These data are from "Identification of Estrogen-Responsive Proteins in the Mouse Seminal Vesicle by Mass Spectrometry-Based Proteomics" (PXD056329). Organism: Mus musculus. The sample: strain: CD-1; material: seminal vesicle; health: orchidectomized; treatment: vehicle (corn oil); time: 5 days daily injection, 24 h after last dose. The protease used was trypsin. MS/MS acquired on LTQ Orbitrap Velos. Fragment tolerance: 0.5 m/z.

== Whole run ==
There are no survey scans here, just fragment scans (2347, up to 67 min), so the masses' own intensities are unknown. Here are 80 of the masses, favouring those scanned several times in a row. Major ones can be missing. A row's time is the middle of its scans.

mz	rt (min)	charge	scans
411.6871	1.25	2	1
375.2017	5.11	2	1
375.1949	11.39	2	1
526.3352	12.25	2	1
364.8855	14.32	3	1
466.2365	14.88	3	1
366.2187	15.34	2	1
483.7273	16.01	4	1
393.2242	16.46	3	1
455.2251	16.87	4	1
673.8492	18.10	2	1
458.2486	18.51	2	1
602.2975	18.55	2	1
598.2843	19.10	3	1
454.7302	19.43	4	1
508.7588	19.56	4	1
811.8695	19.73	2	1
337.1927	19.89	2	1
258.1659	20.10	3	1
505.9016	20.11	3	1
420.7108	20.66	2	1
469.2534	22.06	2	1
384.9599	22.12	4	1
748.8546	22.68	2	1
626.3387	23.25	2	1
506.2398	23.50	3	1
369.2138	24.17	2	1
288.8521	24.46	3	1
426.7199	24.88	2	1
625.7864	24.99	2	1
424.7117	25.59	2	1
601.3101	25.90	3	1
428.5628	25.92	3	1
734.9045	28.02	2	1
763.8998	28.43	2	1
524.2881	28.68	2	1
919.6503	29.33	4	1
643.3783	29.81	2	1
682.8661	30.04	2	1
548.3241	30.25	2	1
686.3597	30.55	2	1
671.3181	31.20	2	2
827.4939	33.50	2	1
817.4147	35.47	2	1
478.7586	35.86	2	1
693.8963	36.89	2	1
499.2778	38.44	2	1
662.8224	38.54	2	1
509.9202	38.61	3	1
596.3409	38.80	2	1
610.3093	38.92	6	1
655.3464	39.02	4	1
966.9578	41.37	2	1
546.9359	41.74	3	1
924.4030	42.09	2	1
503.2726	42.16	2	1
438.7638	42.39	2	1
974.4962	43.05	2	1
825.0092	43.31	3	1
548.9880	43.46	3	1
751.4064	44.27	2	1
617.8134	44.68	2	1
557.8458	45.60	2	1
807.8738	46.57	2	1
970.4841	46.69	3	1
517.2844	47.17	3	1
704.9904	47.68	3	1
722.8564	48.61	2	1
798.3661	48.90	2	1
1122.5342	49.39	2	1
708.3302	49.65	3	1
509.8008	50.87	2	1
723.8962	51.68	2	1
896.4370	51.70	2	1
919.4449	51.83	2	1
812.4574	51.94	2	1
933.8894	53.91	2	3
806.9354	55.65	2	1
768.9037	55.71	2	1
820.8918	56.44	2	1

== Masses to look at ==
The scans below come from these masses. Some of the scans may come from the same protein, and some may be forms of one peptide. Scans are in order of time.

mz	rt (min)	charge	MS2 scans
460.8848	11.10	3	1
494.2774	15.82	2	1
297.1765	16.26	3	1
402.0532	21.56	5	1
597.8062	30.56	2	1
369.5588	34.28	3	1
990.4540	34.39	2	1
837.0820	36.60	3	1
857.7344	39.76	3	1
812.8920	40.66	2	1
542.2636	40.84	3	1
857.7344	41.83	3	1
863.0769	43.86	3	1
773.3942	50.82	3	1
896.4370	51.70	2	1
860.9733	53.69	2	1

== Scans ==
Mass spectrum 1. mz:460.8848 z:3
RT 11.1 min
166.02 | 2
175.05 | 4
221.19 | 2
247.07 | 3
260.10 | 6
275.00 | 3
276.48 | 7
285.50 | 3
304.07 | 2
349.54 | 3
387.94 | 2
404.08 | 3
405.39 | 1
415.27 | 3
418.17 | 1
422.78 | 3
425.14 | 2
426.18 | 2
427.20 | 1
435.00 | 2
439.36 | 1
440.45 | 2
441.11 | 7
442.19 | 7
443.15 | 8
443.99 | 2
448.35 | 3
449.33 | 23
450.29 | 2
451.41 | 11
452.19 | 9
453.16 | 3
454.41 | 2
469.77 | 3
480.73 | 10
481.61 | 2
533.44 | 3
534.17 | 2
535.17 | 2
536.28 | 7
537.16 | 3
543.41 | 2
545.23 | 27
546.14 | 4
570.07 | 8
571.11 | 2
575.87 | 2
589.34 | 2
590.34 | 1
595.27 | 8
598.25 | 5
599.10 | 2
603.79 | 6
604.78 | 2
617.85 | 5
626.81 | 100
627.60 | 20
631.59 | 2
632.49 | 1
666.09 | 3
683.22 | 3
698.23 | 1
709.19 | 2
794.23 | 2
Peak annotations:
y1+ +R	175.05
y2+ +E	304.07
y3+ +H	441.11
y4+ +E	570.07
y6++ +MK	415.27
y7++ +M	480.73
y8++ +E	545.23
y9++ +Y	626.81
b5+	683.22
b9++	603.79
b4-H2O+	534.17
y4+ M+1	571.11
Ranked matches:
1) KYEMMKEHER: 99%
Protein: Nucleobindin-2 (Nucb2, P81117)

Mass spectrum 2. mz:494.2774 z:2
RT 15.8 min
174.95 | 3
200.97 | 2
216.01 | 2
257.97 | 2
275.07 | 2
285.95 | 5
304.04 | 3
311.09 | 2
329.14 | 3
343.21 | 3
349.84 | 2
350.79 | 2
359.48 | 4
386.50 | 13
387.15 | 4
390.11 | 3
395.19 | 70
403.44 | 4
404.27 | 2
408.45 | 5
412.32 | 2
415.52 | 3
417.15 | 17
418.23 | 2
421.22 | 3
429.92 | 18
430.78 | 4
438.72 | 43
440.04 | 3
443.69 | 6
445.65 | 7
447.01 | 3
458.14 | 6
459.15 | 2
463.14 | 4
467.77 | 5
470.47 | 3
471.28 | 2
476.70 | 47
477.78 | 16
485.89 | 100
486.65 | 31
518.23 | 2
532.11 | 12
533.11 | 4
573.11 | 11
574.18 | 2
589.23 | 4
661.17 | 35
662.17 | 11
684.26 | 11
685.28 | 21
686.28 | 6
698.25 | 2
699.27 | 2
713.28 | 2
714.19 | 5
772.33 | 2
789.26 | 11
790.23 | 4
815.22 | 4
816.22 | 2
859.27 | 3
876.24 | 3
Peak annotations:
y2+ +KK	275.07
y6+	684.26
y7++ +S	386.50
y8++ +S	429.92
b3+ +(ac)-SSS	304.04
b7+	713.28
a7+	685.28
Ranked matches:
1) (ac)-SSSPVNVKK: 40%
Protein: Heterogeneous nuclear ribonucleoprotein U (Hnrnpu, Q8VEK3), if the peptide is right

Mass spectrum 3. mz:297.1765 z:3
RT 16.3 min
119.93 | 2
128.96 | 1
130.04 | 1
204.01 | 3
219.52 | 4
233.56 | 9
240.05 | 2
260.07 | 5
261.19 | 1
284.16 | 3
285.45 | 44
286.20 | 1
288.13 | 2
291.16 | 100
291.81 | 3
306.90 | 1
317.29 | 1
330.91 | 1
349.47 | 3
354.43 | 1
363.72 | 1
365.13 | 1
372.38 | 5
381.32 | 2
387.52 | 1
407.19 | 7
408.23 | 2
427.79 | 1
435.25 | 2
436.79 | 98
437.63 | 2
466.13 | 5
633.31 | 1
Peak annotations:
y3+ +FLK	407.19
y6++ +KPE	381.32
b4-H2O++ or b4-NH3++	233.56
precursor-H2O+++	291.16
immonium F	119.93
y3+ M+1	408.23
Ranked matches:
1) QKPEFLK: 99%
Protein: Glutathione S-transferase Mu 1 (Gstm1, P10649) (or a close relative)

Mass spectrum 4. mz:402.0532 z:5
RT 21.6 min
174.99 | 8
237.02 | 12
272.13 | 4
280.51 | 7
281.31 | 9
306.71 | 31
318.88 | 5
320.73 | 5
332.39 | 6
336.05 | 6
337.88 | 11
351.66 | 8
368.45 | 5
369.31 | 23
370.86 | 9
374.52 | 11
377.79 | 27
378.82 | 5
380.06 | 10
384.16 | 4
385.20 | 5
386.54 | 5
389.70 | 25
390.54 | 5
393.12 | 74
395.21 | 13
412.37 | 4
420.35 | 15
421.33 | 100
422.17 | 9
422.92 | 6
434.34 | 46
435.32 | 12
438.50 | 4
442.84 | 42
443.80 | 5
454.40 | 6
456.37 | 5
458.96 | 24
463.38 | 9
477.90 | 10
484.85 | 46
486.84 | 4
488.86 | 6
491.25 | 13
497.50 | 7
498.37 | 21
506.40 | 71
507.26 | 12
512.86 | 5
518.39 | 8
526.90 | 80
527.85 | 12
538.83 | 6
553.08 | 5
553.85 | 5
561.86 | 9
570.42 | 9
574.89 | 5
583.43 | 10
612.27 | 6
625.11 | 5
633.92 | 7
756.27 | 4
Peak annotations: none made
Ranked matches: no confident match

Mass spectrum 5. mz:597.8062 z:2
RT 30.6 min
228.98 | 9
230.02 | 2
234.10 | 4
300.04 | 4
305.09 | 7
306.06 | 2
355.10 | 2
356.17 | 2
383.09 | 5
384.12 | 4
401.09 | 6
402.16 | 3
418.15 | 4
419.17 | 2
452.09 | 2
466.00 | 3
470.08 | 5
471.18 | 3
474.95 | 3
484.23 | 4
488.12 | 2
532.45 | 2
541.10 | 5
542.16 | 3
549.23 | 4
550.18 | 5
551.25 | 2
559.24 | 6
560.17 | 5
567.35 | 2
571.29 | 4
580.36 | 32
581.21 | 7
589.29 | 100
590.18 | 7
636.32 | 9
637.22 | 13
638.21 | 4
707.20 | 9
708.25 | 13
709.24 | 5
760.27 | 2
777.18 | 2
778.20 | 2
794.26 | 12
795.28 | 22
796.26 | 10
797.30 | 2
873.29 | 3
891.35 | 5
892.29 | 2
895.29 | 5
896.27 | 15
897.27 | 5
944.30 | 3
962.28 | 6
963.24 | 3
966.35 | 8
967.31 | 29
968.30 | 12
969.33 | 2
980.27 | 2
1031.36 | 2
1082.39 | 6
Peak annotations:
y2+ +SK	234.10
y3+ +A	305.09
y4+ +L	418.15
y5+ +M	549.23
y6+ +S	636.32
y7+ +A	707.20
y8+ +S	794.26
y9+ +T	895.29
y10+ +A	966.35
b2+ +ID	228.98
b3+ +A	300.04
b5+ +TS	488.12
b6+ +A	559.24
b8+ +SM	777.18
b4-H2O+	383.09
b5-H2O+	470.08
Ranked matches:
1) IDATSASMLASK: 99%
Protein: Protein disulfide-isomerase A4 (Pdia4, P08003)

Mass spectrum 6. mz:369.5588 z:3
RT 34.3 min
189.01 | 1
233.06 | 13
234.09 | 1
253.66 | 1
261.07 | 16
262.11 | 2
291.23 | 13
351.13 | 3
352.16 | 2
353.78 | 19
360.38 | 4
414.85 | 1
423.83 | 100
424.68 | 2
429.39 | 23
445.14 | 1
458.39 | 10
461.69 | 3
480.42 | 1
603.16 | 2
Peak annotations:
y7++	423.83
b2+ +IF	261.07
a2+	233.06
Ranked matches:
1) IFPDKFVLK: 95%
Protein: Centrosomal protein 192 (Cep192, E9Q4Y4)

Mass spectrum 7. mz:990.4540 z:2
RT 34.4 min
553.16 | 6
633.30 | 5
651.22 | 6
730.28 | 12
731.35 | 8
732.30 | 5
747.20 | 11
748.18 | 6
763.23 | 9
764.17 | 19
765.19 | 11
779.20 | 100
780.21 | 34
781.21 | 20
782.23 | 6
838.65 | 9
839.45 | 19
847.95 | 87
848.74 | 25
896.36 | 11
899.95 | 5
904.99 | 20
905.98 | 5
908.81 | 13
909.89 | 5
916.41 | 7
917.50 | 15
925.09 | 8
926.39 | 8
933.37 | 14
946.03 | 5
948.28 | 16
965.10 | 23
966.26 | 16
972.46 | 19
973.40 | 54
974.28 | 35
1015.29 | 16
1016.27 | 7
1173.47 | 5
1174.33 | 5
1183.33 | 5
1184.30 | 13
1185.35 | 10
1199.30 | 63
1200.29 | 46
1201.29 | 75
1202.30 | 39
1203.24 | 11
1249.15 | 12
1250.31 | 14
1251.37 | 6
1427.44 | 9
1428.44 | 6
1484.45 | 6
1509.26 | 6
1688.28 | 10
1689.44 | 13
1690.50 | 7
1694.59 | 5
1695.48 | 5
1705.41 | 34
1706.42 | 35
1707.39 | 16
Peak annotations:
y4+	553.16
y6+ +PE	779.20
y7+ +W	965.10
y9+ +PH	1199.30
y15+	1694.59
y15++	847.95
y16++ +N	904.99
y17++ +G	933.37
b11+	1015.29
b12+ +W	1201.29
b14+ +PE	1427.44
b16+ +YD	1705.41
y7-NH3+	948.28
y15-H2O++	838.65
b8-NH3+	651.22
b9-H2O+	763.23
b9-NH3+	764.17
b12-H2O+	1183.33
b12-NH3+	1184.30
a12+	1173.47
b9-NH3+ M+1	765.19
y6+ M+1	780.21
y7+ M+1	966.26
b11+ M+1	1016.27
b12-NH3+ M+1	1185.35
y9+ M+1	1200.29
b12+ M+1	1202.30
b14+ M+1	1428.44
y15+ M+1	1695.48
b16+ M+1	1706.42
Ranked matches:
1) NGNPNGGGLPHWPEYDQK: 99%
Protein: Carboxylesterase 1D (Ces1d, Q8VCT4)

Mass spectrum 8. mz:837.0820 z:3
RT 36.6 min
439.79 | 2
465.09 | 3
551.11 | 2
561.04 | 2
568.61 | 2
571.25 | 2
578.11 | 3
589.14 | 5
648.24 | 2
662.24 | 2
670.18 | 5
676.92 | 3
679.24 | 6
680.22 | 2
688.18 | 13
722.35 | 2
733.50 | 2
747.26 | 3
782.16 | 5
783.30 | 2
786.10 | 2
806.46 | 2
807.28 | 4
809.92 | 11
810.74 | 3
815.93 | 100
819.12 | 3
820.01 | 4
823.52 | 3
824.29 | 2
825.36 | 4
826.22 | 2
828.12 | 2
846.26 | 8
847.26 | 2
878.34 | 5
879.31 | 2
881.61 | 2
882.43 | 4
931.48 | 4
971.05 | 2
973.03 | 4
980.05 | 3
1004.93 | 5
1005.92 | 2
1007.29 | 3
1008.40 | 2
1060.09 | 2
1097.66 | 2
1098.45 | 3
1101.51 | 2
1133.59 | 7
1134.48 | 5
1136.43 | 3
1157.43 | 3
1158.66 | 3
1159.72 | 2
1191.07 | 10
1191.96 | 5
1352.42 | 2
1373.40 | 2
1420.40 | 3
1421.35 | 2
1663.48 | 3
Peak annotations:
y4+	551.11
y5+ +Q	679.24
y6+ +K	807.28
y7+ +A	878.34
y8+ +E	1007.29
y9+ +E	1136.43
y11+ +SE	1352.42
y11++	676.92
y12++ +L	733.50
y16++	931.48
y17++ +M(ox)	1004.93
y21++	1191.07
b6+	648.24
b7+ +V	747.26
b8+ +V	846.26
b11+ +PTL	1157.43
b15++	815.93
b18++ +AKQ	980.05
b19++ +C(cam)	1060.09
b20++ +F	1133.59
y5-NH3+	662.24
y5+ M+1	680.22
b8+ M+1	847.26
y7+ M+1	879.31
y8+ M+1	1008.40
Ranked matches:
1) KGESVM(ox)VVPTLSEEEAKQC(cam)FPK: 99%
Protein: Peroxiredoxin-6 (Prdx6, O08709)

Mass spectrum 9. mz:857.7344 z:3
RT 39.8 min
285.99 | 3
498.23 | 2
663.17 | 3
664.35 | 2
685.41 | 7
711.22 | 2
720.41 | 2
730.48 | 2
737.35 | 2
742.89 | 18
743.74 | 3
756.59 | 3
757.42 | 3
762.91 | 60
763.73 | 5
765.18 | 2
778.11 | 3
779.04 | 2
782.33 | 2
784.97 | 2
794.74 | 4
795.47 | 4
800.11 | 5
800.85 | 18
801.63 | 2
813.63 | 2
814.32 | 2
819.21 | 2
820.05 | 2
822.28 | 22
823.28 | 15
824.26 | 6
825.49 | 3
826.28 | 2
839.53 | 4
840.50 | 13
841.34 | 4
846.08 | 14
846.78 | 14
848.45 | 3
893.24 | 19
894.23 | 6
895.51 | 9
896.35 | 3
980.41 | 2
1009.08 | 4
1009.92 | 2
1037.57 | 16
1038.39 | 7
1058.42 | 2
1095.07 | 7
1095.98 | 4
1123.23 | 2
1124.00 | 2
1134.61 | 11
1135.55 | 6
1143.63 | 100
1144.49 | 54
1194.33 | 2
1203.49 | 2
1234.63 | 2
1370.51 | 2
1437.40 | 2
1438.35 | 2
Peak annotations:
y11++	685.41
y13++ +HW	846.78
y14++ +P	895.51
y17++ +GGL	1009.08
y19++ +N(deam)G	1095.07
y20+++ +P	762.91
y21+++ +N	800.85
b3+ +NGN	285.99
b5+ +PN(deam)	498.23
b9+	782.33
y6-NH3+	720.41
y7-NH3+	848.45
y20-H2O++	1134.61
y18++ or b19-H2O++	1037.57
y9+ or y20++	1143.63
Ranked matches:
1) NGNPN(deam)GGGLPHWPEYDQKEGYLK: 95%
Protein: Carboxylesterase 1D (Ces1d, Q8VCT4)

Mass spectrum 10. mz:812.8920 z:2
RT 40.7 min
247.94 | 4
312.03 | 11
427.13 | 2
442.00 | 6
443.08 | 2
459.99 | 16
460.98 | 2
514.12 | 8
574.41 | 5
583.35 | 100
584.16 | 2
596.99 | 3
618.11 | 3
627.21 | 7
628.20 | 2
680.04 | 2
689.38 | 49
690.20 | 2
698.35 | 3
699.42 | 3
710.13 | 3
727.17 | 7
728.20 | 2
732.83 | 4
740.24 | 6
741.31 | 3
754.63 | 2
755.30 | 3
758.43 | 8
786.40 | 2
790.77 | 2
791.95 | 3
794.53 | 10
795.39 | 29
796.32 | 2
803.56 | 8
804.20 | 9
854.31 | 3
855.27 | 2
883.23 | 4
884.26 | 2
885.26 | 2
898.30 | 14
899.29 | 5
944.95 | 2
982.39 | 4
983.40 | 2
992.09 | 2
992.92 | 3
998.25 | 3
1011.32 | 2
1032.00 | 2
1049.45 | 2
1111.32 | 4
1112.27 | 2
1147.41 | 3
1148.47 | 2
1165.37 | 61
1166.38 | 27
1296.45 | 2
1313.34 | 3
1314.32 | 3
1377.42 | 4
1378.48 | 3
Peak annotations:
y2+ +HR	312.03
y3+ +D	427.13
y4+ +S	514.12
y5+ +L	627.21
y6+ +L	740.24
y8+ +SA	898.30
y9+ +L	1011.32
y11+ +PG	1165.37
y11++	583.35
y13++ +PD	689.38
y14++ +S	732.83
b2+ +C(cam)S	247.94
b4+ +PD	459.99
b7+ +PGL	727.17
b9+ +SA	885.26
b10+ +L	998.25
b11+ +L	1111.32
b13+ +SD	1313.34
y11-H2O+	1147.41
b4-H2O+	442.00
precursor-H2O++	803.56
b4-H2O+ M+1	443.08
b4+ M+1	460.98
y5+ M+1	628.20
b7+ M+1	728.20
y6+ M+1	741.31
y8+ M+1	899.29
b11+ M+1	1112.27
y11+ M+1	1166.38
b13+ M+1	1314.32
Ranked matches:
1) C(cam)SPDPGLSALLSDHR: 99%
Protein: a variant or close relative of Hemopexin (Hpx, Q91X72)

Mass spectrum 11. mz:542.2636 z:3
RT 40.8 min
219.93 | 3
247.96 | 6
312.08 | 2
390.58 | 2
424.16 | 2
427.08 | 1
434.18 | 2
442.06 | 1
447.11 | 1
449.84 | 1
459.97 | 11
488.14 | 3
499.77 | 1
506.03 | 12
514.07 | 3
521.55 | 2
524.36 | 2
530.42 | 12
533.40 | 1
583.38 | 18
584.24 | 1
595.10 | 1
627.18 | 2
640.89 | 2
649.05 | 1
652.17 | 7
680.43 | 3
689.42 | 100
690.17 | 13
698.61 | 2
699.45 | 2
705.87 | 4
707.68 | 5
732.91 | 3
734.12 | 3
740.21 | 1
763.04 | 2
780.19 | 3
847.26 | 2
Same neutral mass as scan 10, at another charge and at about the same time. The peaks in common include that scan's b2+, b4+, y4+, y5+, y11++, y13++ and y14++.
Peak annotations:
y4+	514.07
y5+ +L	627.18
y9++	506.03
y11++ +PG	583.38
y13++ +PD	689.42
y14++ +S	732.91
b2+ +C(cam)S	247.96
b4+ +PD	459.97
b9-H2O++	434.18
a2+	219.93
Ranked matches:
1) C(cam)SPDPGLSALLSDHR: 99%
Protein: a variant or close relative of Hemopexin (Hpx, Q91X72)

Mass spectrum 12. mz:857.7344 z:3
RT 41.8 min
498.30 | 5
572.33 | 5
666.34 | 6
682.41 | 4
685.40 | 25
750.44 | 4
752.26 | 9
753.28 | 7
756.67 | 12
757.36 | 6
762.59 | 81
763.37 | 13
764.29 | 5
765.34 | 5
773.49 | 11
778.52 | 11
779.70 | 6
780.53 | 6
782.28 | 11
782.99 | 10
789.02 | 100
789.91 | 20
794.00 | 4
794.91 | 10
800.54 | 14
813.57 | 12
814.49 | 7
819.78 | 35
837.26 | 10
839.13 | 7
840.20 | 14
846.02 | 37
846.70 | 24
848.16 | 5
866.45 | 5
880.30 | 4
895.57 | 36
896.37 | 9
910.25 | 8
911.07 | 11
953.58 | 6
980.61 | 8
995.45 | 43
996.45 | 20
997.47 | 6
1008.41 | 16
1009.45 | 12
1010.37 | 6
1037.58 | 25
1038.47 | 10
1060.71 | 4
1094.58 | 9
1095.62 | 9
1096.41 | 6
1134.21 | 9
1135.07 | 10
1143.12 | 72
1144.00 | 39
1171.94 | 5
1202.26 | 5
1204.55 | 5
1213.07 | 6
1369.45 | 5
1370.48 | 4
Same precursor as scan 9, but 2 min later. A modification may sit on another residue here, which would move the fragments between the two sites. Recurring here: that scan's b5+, b9+, y11++, y13++, y14++, y19++, y20+++ and y21+++.
Peak annotations:
y9++	572.33
y11+ +PE	1369.45
y11++	685.40
y12++ +W	778.52
y13++ +H	846.70
y14++ +P	895.57
y19++	1094.58
y20++ +P	1143.12
y20+++	762.59
y21+++ +N	800.54
y22+++ +G	819.78
b5+	498.30
b9+	782.28
b22++	1213.07
y20-H2O++	1134.21
y16++ or y8+	980.61
y18++ or b19-H2O++	1037.58
y11+ M+1	1370.48
Ranked matches:
1) N(deam)GNPNGGGLPHWPEYDQKEGYLK: 75%
2) NGN(deam)PNGGGLPHWPEYDQKEGYLK: 15%
3) NGNPN(deam)GGGLPHWPEYDQKEGYLK: 10%
Protein: Carboxylesterase 1D (Ces1d, Q8VCT4)

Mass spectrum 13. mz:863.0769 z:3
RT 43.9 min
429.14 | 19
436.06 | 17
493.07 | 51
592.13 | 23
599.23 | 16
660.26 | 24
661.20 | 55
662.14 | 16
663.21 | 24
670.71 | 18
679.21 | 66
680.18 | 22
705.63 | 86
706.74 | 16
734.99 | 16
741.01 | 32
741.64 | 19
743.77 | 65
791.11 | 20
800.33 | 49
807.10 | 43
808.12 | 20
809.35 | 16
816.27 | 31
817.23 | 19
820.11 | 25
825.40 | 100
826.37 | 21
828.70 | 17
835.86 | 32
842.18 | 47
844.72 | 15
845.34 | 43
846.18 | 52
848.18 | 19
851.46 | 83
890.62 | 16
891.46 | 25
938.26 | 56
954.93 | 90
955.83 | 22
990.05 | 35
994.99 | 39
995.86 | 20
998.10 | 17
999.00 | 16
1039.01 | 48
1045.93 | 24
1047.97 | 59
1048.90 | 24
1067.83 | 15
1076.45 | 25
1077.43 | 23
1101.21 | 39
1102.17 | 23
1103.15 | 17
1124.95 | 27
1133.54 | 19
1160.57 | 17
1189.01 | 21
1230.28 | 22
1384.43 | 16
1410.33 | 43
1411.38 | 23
Peak annotations:
y3+ +NM(ox)R	436.06
y4+ +G	493.07
y5+ +V	592.13
y6+ +S	679.21
y7+ +Q	807.10
y8+ +M	938.26
y9+ +Y	1101.21
y10+ +E	1230.28
y17++	994.99
y18++ +T	1045.93
y21++ +EGT	1189.01
b6+	599.23
b14++	743.77
b17++ +YMQ	954.93
b19++ +SV	1047.97
b20++ +G	1076.45
b21++ +N	1133.54
b19-H2O++	1039.01
y6+ M+1	680.18
y7+ M+1	808.12
y9+ M+1	1102.17
Ranked matches:
1) LPEGTTPEKYLGAEYMQSVGNM(ox)R: 99%
Protein: Serotransferrin (Tf, Q921I1)

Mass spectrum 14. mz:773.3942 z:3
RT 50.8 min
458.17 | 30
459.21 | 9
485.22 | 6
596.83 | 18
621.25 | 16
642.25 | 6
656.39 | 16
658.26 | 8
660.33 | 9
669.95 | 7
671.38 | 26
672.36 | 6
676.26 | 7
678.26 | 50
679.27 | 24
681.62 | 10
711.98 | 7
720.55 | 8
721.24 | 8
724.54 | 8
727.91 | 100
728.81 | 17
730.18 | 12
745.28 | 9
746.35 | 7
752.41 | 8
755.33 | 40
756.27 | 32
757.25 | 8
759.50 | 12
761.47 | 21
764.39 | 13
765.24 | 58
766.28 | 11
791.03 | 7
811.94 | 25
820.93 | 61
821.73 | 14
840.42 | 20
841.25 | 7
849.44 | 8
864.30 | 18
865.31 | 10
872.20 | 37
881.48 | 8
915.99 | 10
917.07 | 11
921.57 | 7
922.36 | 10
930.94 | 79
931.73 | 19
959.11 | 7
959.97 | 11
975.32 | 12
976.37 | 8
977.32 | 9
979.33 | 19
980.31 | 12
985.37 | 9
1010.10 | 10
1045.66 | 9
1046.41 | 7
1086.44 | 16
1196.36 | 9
Peak annotations:
y4+	458.17
y5+ +Y	621.25
y6+ +G	678.26
y7+ +S	765.24
y8+ +V	864.30
y12++	671.38
y17++	915.99
y19++ +TS	1010.10
y20++ +A	1045.66
b10+	977.32
b12++ +SK	596.83
b14++ +FD	727.91
b16++ +VS	820.93
b17++ +G	849.44
b18++ +Y	930.94
b21++ +PTI	1086.44
b11-H2O+	1046.41
b16-H2O++	811.94
b17-H2O++	840.42
y9+ or b19++	979.33
y4+ M+1	459.21
y6+ M+1	679.27
y7+ M+1	766.28
y8+ M+1	865.31
Ranked matches:
1) IDATSASM(ox)LASKFDVSGYPTIK: 99%
Protein: Protein disulfide-isomerase A4 (Pdia4, P08003)

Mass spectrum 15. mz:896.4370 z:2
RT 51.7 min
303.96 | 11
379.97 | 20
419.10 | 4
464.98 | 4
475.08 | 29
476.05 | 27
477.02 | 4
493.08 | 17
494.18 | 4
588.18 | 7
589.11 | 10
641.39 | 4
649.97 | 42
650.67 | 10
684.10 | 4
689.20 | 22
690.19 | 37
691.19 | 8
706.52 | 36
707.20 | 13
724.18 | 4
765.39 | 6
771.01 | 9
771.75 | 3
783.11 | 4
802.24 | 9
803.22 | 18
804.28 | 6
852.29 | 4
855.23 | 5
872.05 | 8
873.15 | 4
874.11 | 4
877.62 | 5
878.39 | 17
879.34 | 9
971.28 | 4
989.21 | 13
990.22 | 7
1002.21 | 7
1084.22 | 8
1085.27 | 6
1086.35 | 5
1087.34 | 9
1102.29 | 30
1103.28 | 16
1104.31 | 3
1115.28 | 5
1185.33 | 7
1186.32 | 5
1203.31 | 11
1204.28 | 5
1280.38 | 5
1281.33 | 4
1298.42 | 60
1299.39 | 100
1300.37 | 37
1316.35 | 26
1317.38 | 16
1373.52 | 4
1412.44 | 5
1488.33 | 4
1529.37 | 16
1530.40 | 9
Peak annotations:
y2+ +ER	303.96
y5+ +LC(cam)E	706.52
y6+ +P	803.22
y10+	1316.35
y11+ +G	1373.52
b3+ +RVY	419.10
b8+	989.21
y5-NH3+	689.20
y10-NH3+	1299.39
y10-H2O++	649.97
b8-H2O+	971.28
y6+ M+1	804.28
b8+ M+1	990.22
y10-NH3+ M+1	1300.37
y10+ M+1	1317.38
Ranked matches:
1) RVYGKQC(cam)PPLC(cam)EER: 75%
Protein: Tripartite motif-containing protein 43A (Trim43a, Q3TL54), if the peptide is right

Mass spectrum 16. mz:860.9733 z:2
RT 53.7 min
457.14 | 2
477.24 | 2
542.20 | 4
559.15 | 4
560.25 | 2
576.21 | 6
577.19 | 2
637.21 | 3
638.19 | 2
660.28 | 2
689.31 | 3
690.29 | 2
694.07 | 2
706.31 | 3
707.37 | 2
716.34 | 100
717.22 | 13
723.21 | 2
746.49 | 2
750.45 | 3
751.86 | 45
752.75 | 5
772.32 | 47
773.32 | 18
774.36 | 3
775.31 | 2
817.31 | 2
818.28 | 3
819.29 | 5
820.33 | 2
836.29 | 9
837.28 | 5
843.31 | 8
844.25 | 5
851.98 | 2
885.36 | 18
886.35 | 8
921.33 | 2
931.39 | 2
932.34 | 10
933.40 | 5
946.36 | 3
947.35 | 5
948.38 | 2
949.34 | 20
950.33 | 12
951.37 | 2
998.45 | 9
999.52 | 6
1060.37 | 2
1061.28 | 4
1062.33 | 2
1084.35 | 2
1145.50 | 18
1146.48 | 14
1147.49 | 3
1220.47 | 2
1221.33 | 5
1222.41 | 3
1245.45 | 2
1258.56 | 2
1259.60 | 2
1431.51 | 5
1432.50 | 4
Peak annotations:
y8+	772.32
y9+ +I	885.36
y10+ +I	998.45
y11+ +F	1145.50
y12+ +I	1258.56
b5+	576.21
b6+ +F	723.21
b7+ +I	836.29
b8+ +I	949.34
b5-NH3+	559.15
b6-NH3+	706.31
b7-H2O+	818.28
b7-NH3+	819.29
b8-H2O+	931.39
b8-NH3+	932.34
b5-NH3+ M+1	560.25
b5+ M+1	577.19
y8+ M+1	773.32
b7-NH3+ M+1	820.33
b7+ M+1	837.28
y9+ M+1	886.35
b8-NH3+ M+1	933.40
b8+ M+1	950.33
y10+ M+1	999.52
y11+ M+1	1146.48
y12+ M+1	1259.60
Ranked matches:
1) GYNQIFIIPAGATSIR: 99%
Protein: Papilin (Papln, Q9EPX2)

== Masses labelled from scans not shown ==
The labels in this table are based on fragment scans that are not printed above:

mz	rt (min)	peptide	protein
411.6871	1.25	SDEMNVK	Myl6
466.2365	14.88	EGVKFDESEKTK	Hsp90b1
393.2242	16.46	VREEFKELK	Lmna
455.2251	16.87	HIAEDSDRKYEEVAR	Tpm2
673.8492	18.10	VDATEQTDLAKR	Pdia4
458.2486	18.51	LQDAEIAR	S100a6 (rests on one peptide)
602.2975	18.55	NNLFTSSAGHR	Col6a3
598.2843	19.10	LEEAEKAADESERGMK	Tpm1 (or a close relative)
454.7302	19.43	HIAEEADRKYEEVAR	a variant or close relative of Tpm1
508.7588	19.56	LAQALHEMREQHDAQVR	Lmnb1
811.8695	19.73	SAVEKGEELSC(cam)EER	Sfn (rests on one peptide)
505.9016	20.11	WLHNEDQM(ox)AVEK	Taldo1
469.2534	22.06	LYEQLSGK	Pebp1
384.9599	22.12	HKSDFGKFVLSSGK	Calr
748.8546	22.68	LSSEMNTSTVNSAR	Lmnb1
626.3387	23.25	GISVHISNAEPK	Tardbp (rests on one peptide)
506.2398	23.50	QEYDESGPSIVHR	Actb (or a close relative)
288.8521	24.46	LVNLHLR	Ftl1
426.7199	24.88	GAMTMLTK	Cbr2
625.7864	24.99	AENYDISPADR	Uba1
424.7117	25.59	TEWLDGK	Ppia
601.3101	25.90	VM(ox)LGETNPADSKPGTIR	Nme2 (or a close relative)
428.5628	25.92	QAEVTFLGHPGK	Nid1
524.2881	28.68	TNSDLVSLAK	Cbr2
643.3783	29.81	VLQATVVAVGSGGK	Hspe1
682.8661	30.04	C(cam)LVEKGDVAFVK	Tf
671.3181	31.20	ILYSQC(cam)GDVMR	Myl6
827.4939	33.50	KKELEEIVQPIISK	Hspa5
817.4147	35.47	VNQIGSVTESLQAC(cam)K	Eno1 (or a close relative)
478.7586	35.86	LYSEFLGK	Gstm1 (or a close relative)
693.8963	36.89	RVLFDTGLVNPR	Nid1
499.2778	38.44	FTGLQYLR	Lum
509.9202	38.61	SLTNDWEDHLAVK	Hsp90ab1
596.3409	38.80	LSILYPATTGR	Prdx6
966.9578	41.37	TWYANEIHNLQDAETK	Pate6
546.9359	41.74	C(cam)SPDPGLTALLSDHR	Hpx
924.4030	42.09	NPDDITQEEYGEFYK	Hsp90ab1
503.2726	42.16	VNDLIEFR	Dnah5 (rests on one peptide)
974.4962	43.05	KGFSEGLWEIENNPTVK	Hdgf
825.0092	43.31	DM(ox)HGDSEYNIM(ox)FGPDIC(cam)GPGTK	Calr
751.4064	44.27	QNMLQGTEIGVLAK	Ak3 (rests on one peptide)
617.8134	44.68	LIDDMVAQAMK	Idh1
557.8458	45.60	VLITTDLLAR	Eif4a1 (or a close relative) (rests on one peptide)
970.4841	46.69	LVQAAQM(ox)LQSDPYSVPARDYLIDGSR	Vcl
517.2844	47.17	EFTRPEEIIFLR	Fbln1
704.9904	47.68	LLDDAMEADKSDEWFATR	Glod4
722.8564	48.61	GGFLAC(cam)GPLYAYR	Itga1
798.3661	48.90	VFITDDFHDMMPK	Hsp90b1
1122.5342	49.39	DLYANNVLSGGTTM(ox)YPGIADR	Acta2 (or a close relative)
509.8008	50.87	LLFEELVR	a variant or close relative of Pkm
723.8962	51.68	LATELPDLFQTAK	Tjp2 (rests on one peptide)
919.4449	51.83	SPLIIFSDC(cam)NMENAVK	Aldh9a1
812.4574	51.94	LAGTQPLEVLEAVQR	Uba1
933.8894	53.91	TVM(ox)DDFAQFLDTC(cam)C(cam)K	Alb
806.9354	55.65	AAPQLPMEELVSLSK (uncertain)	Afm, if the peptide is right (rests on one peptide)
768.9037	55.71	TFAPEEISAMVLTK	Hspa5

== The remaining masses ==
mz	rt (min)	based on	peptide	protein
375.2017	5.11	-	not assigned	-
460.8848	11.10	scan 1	KYEMMKEHER	Nucb2
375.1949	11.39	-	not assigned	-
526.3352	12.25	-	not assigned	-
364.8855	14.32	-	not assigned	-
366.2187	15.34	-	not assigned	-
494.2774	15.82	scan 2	(ac)-SSSPVNVKK (only a guess)	Hnrnpu, if the peptide is right
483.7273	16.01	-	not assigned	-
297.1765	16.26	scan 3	QKPEFLK	Gstm1 (or a close relative)
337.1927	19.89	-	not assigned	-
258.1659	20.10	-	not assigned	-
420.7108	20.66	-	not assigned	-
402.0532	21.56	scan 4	not assigned	-
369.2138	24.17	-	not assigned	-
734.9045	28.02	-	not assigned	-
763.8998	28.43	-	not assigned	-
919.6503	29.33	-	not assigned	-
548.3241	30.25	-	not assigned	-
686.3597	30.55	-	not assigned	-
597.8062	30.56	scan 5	IDATSASMLASK	Pdia4
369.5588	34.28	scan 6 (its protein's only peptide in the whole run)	IFPDKFVLK	Cep192 (rests on one peptide)
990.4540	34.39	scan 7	NGNPNGGGLPHWPEYDQK	Ces1d
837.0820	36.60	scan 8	KGESVM(ox)VVPTLSEEEAKQC(cam)FPK	Prdx6
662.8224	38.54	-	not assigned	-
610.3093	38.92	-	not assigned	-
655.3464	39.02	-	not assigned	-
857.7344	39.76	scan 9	NGNPN(deam)GGGLPHWPEYDQKEGYLK	Ces1d
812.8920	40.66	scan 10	C(cam)SPDPGLSALLSDHR	a variant or close relative of Hpx
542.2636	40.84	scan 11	C(cam)SPDPGLSALLSDHR	a variant or close relative of Hpx
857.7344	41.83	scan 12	N(deam)GNPNGGGLPHWPEYDQKEGYLK (site uncertain)	Ces1d
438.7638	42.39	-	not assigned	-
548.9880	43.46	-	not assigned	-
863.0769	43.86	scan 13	LPEGTTPEKYLGAEYMQSVGNM(ox)R	Tf
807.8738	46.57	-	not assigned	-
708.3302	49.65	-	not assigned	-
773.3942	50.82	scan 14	IDATSASM(ox)LASKFDVSGYPTIK	Pdia4
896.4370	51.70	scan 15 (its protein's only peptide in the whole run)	RVYGKQC(cam)PPLC(cam)EER (uncertain)	Trim43a, if the peptide is right (rests on one peptide)
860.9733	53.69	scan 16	GYNQIFIIPAGATSIR	Papln
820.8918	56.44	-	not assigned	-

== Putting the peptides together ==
- Scans 5 and 14: 2 peptides of Protein disulfide-isomerase A4 (Pdia4, P08003). These scans cover residues 113-134 of its 638 residues.
- Scans 7, 9 and 12: 2 peptides of Carboxylesterase 1D (Ces1d, Q8VCT4). These scans cover residues 504-526 of its 565 residues.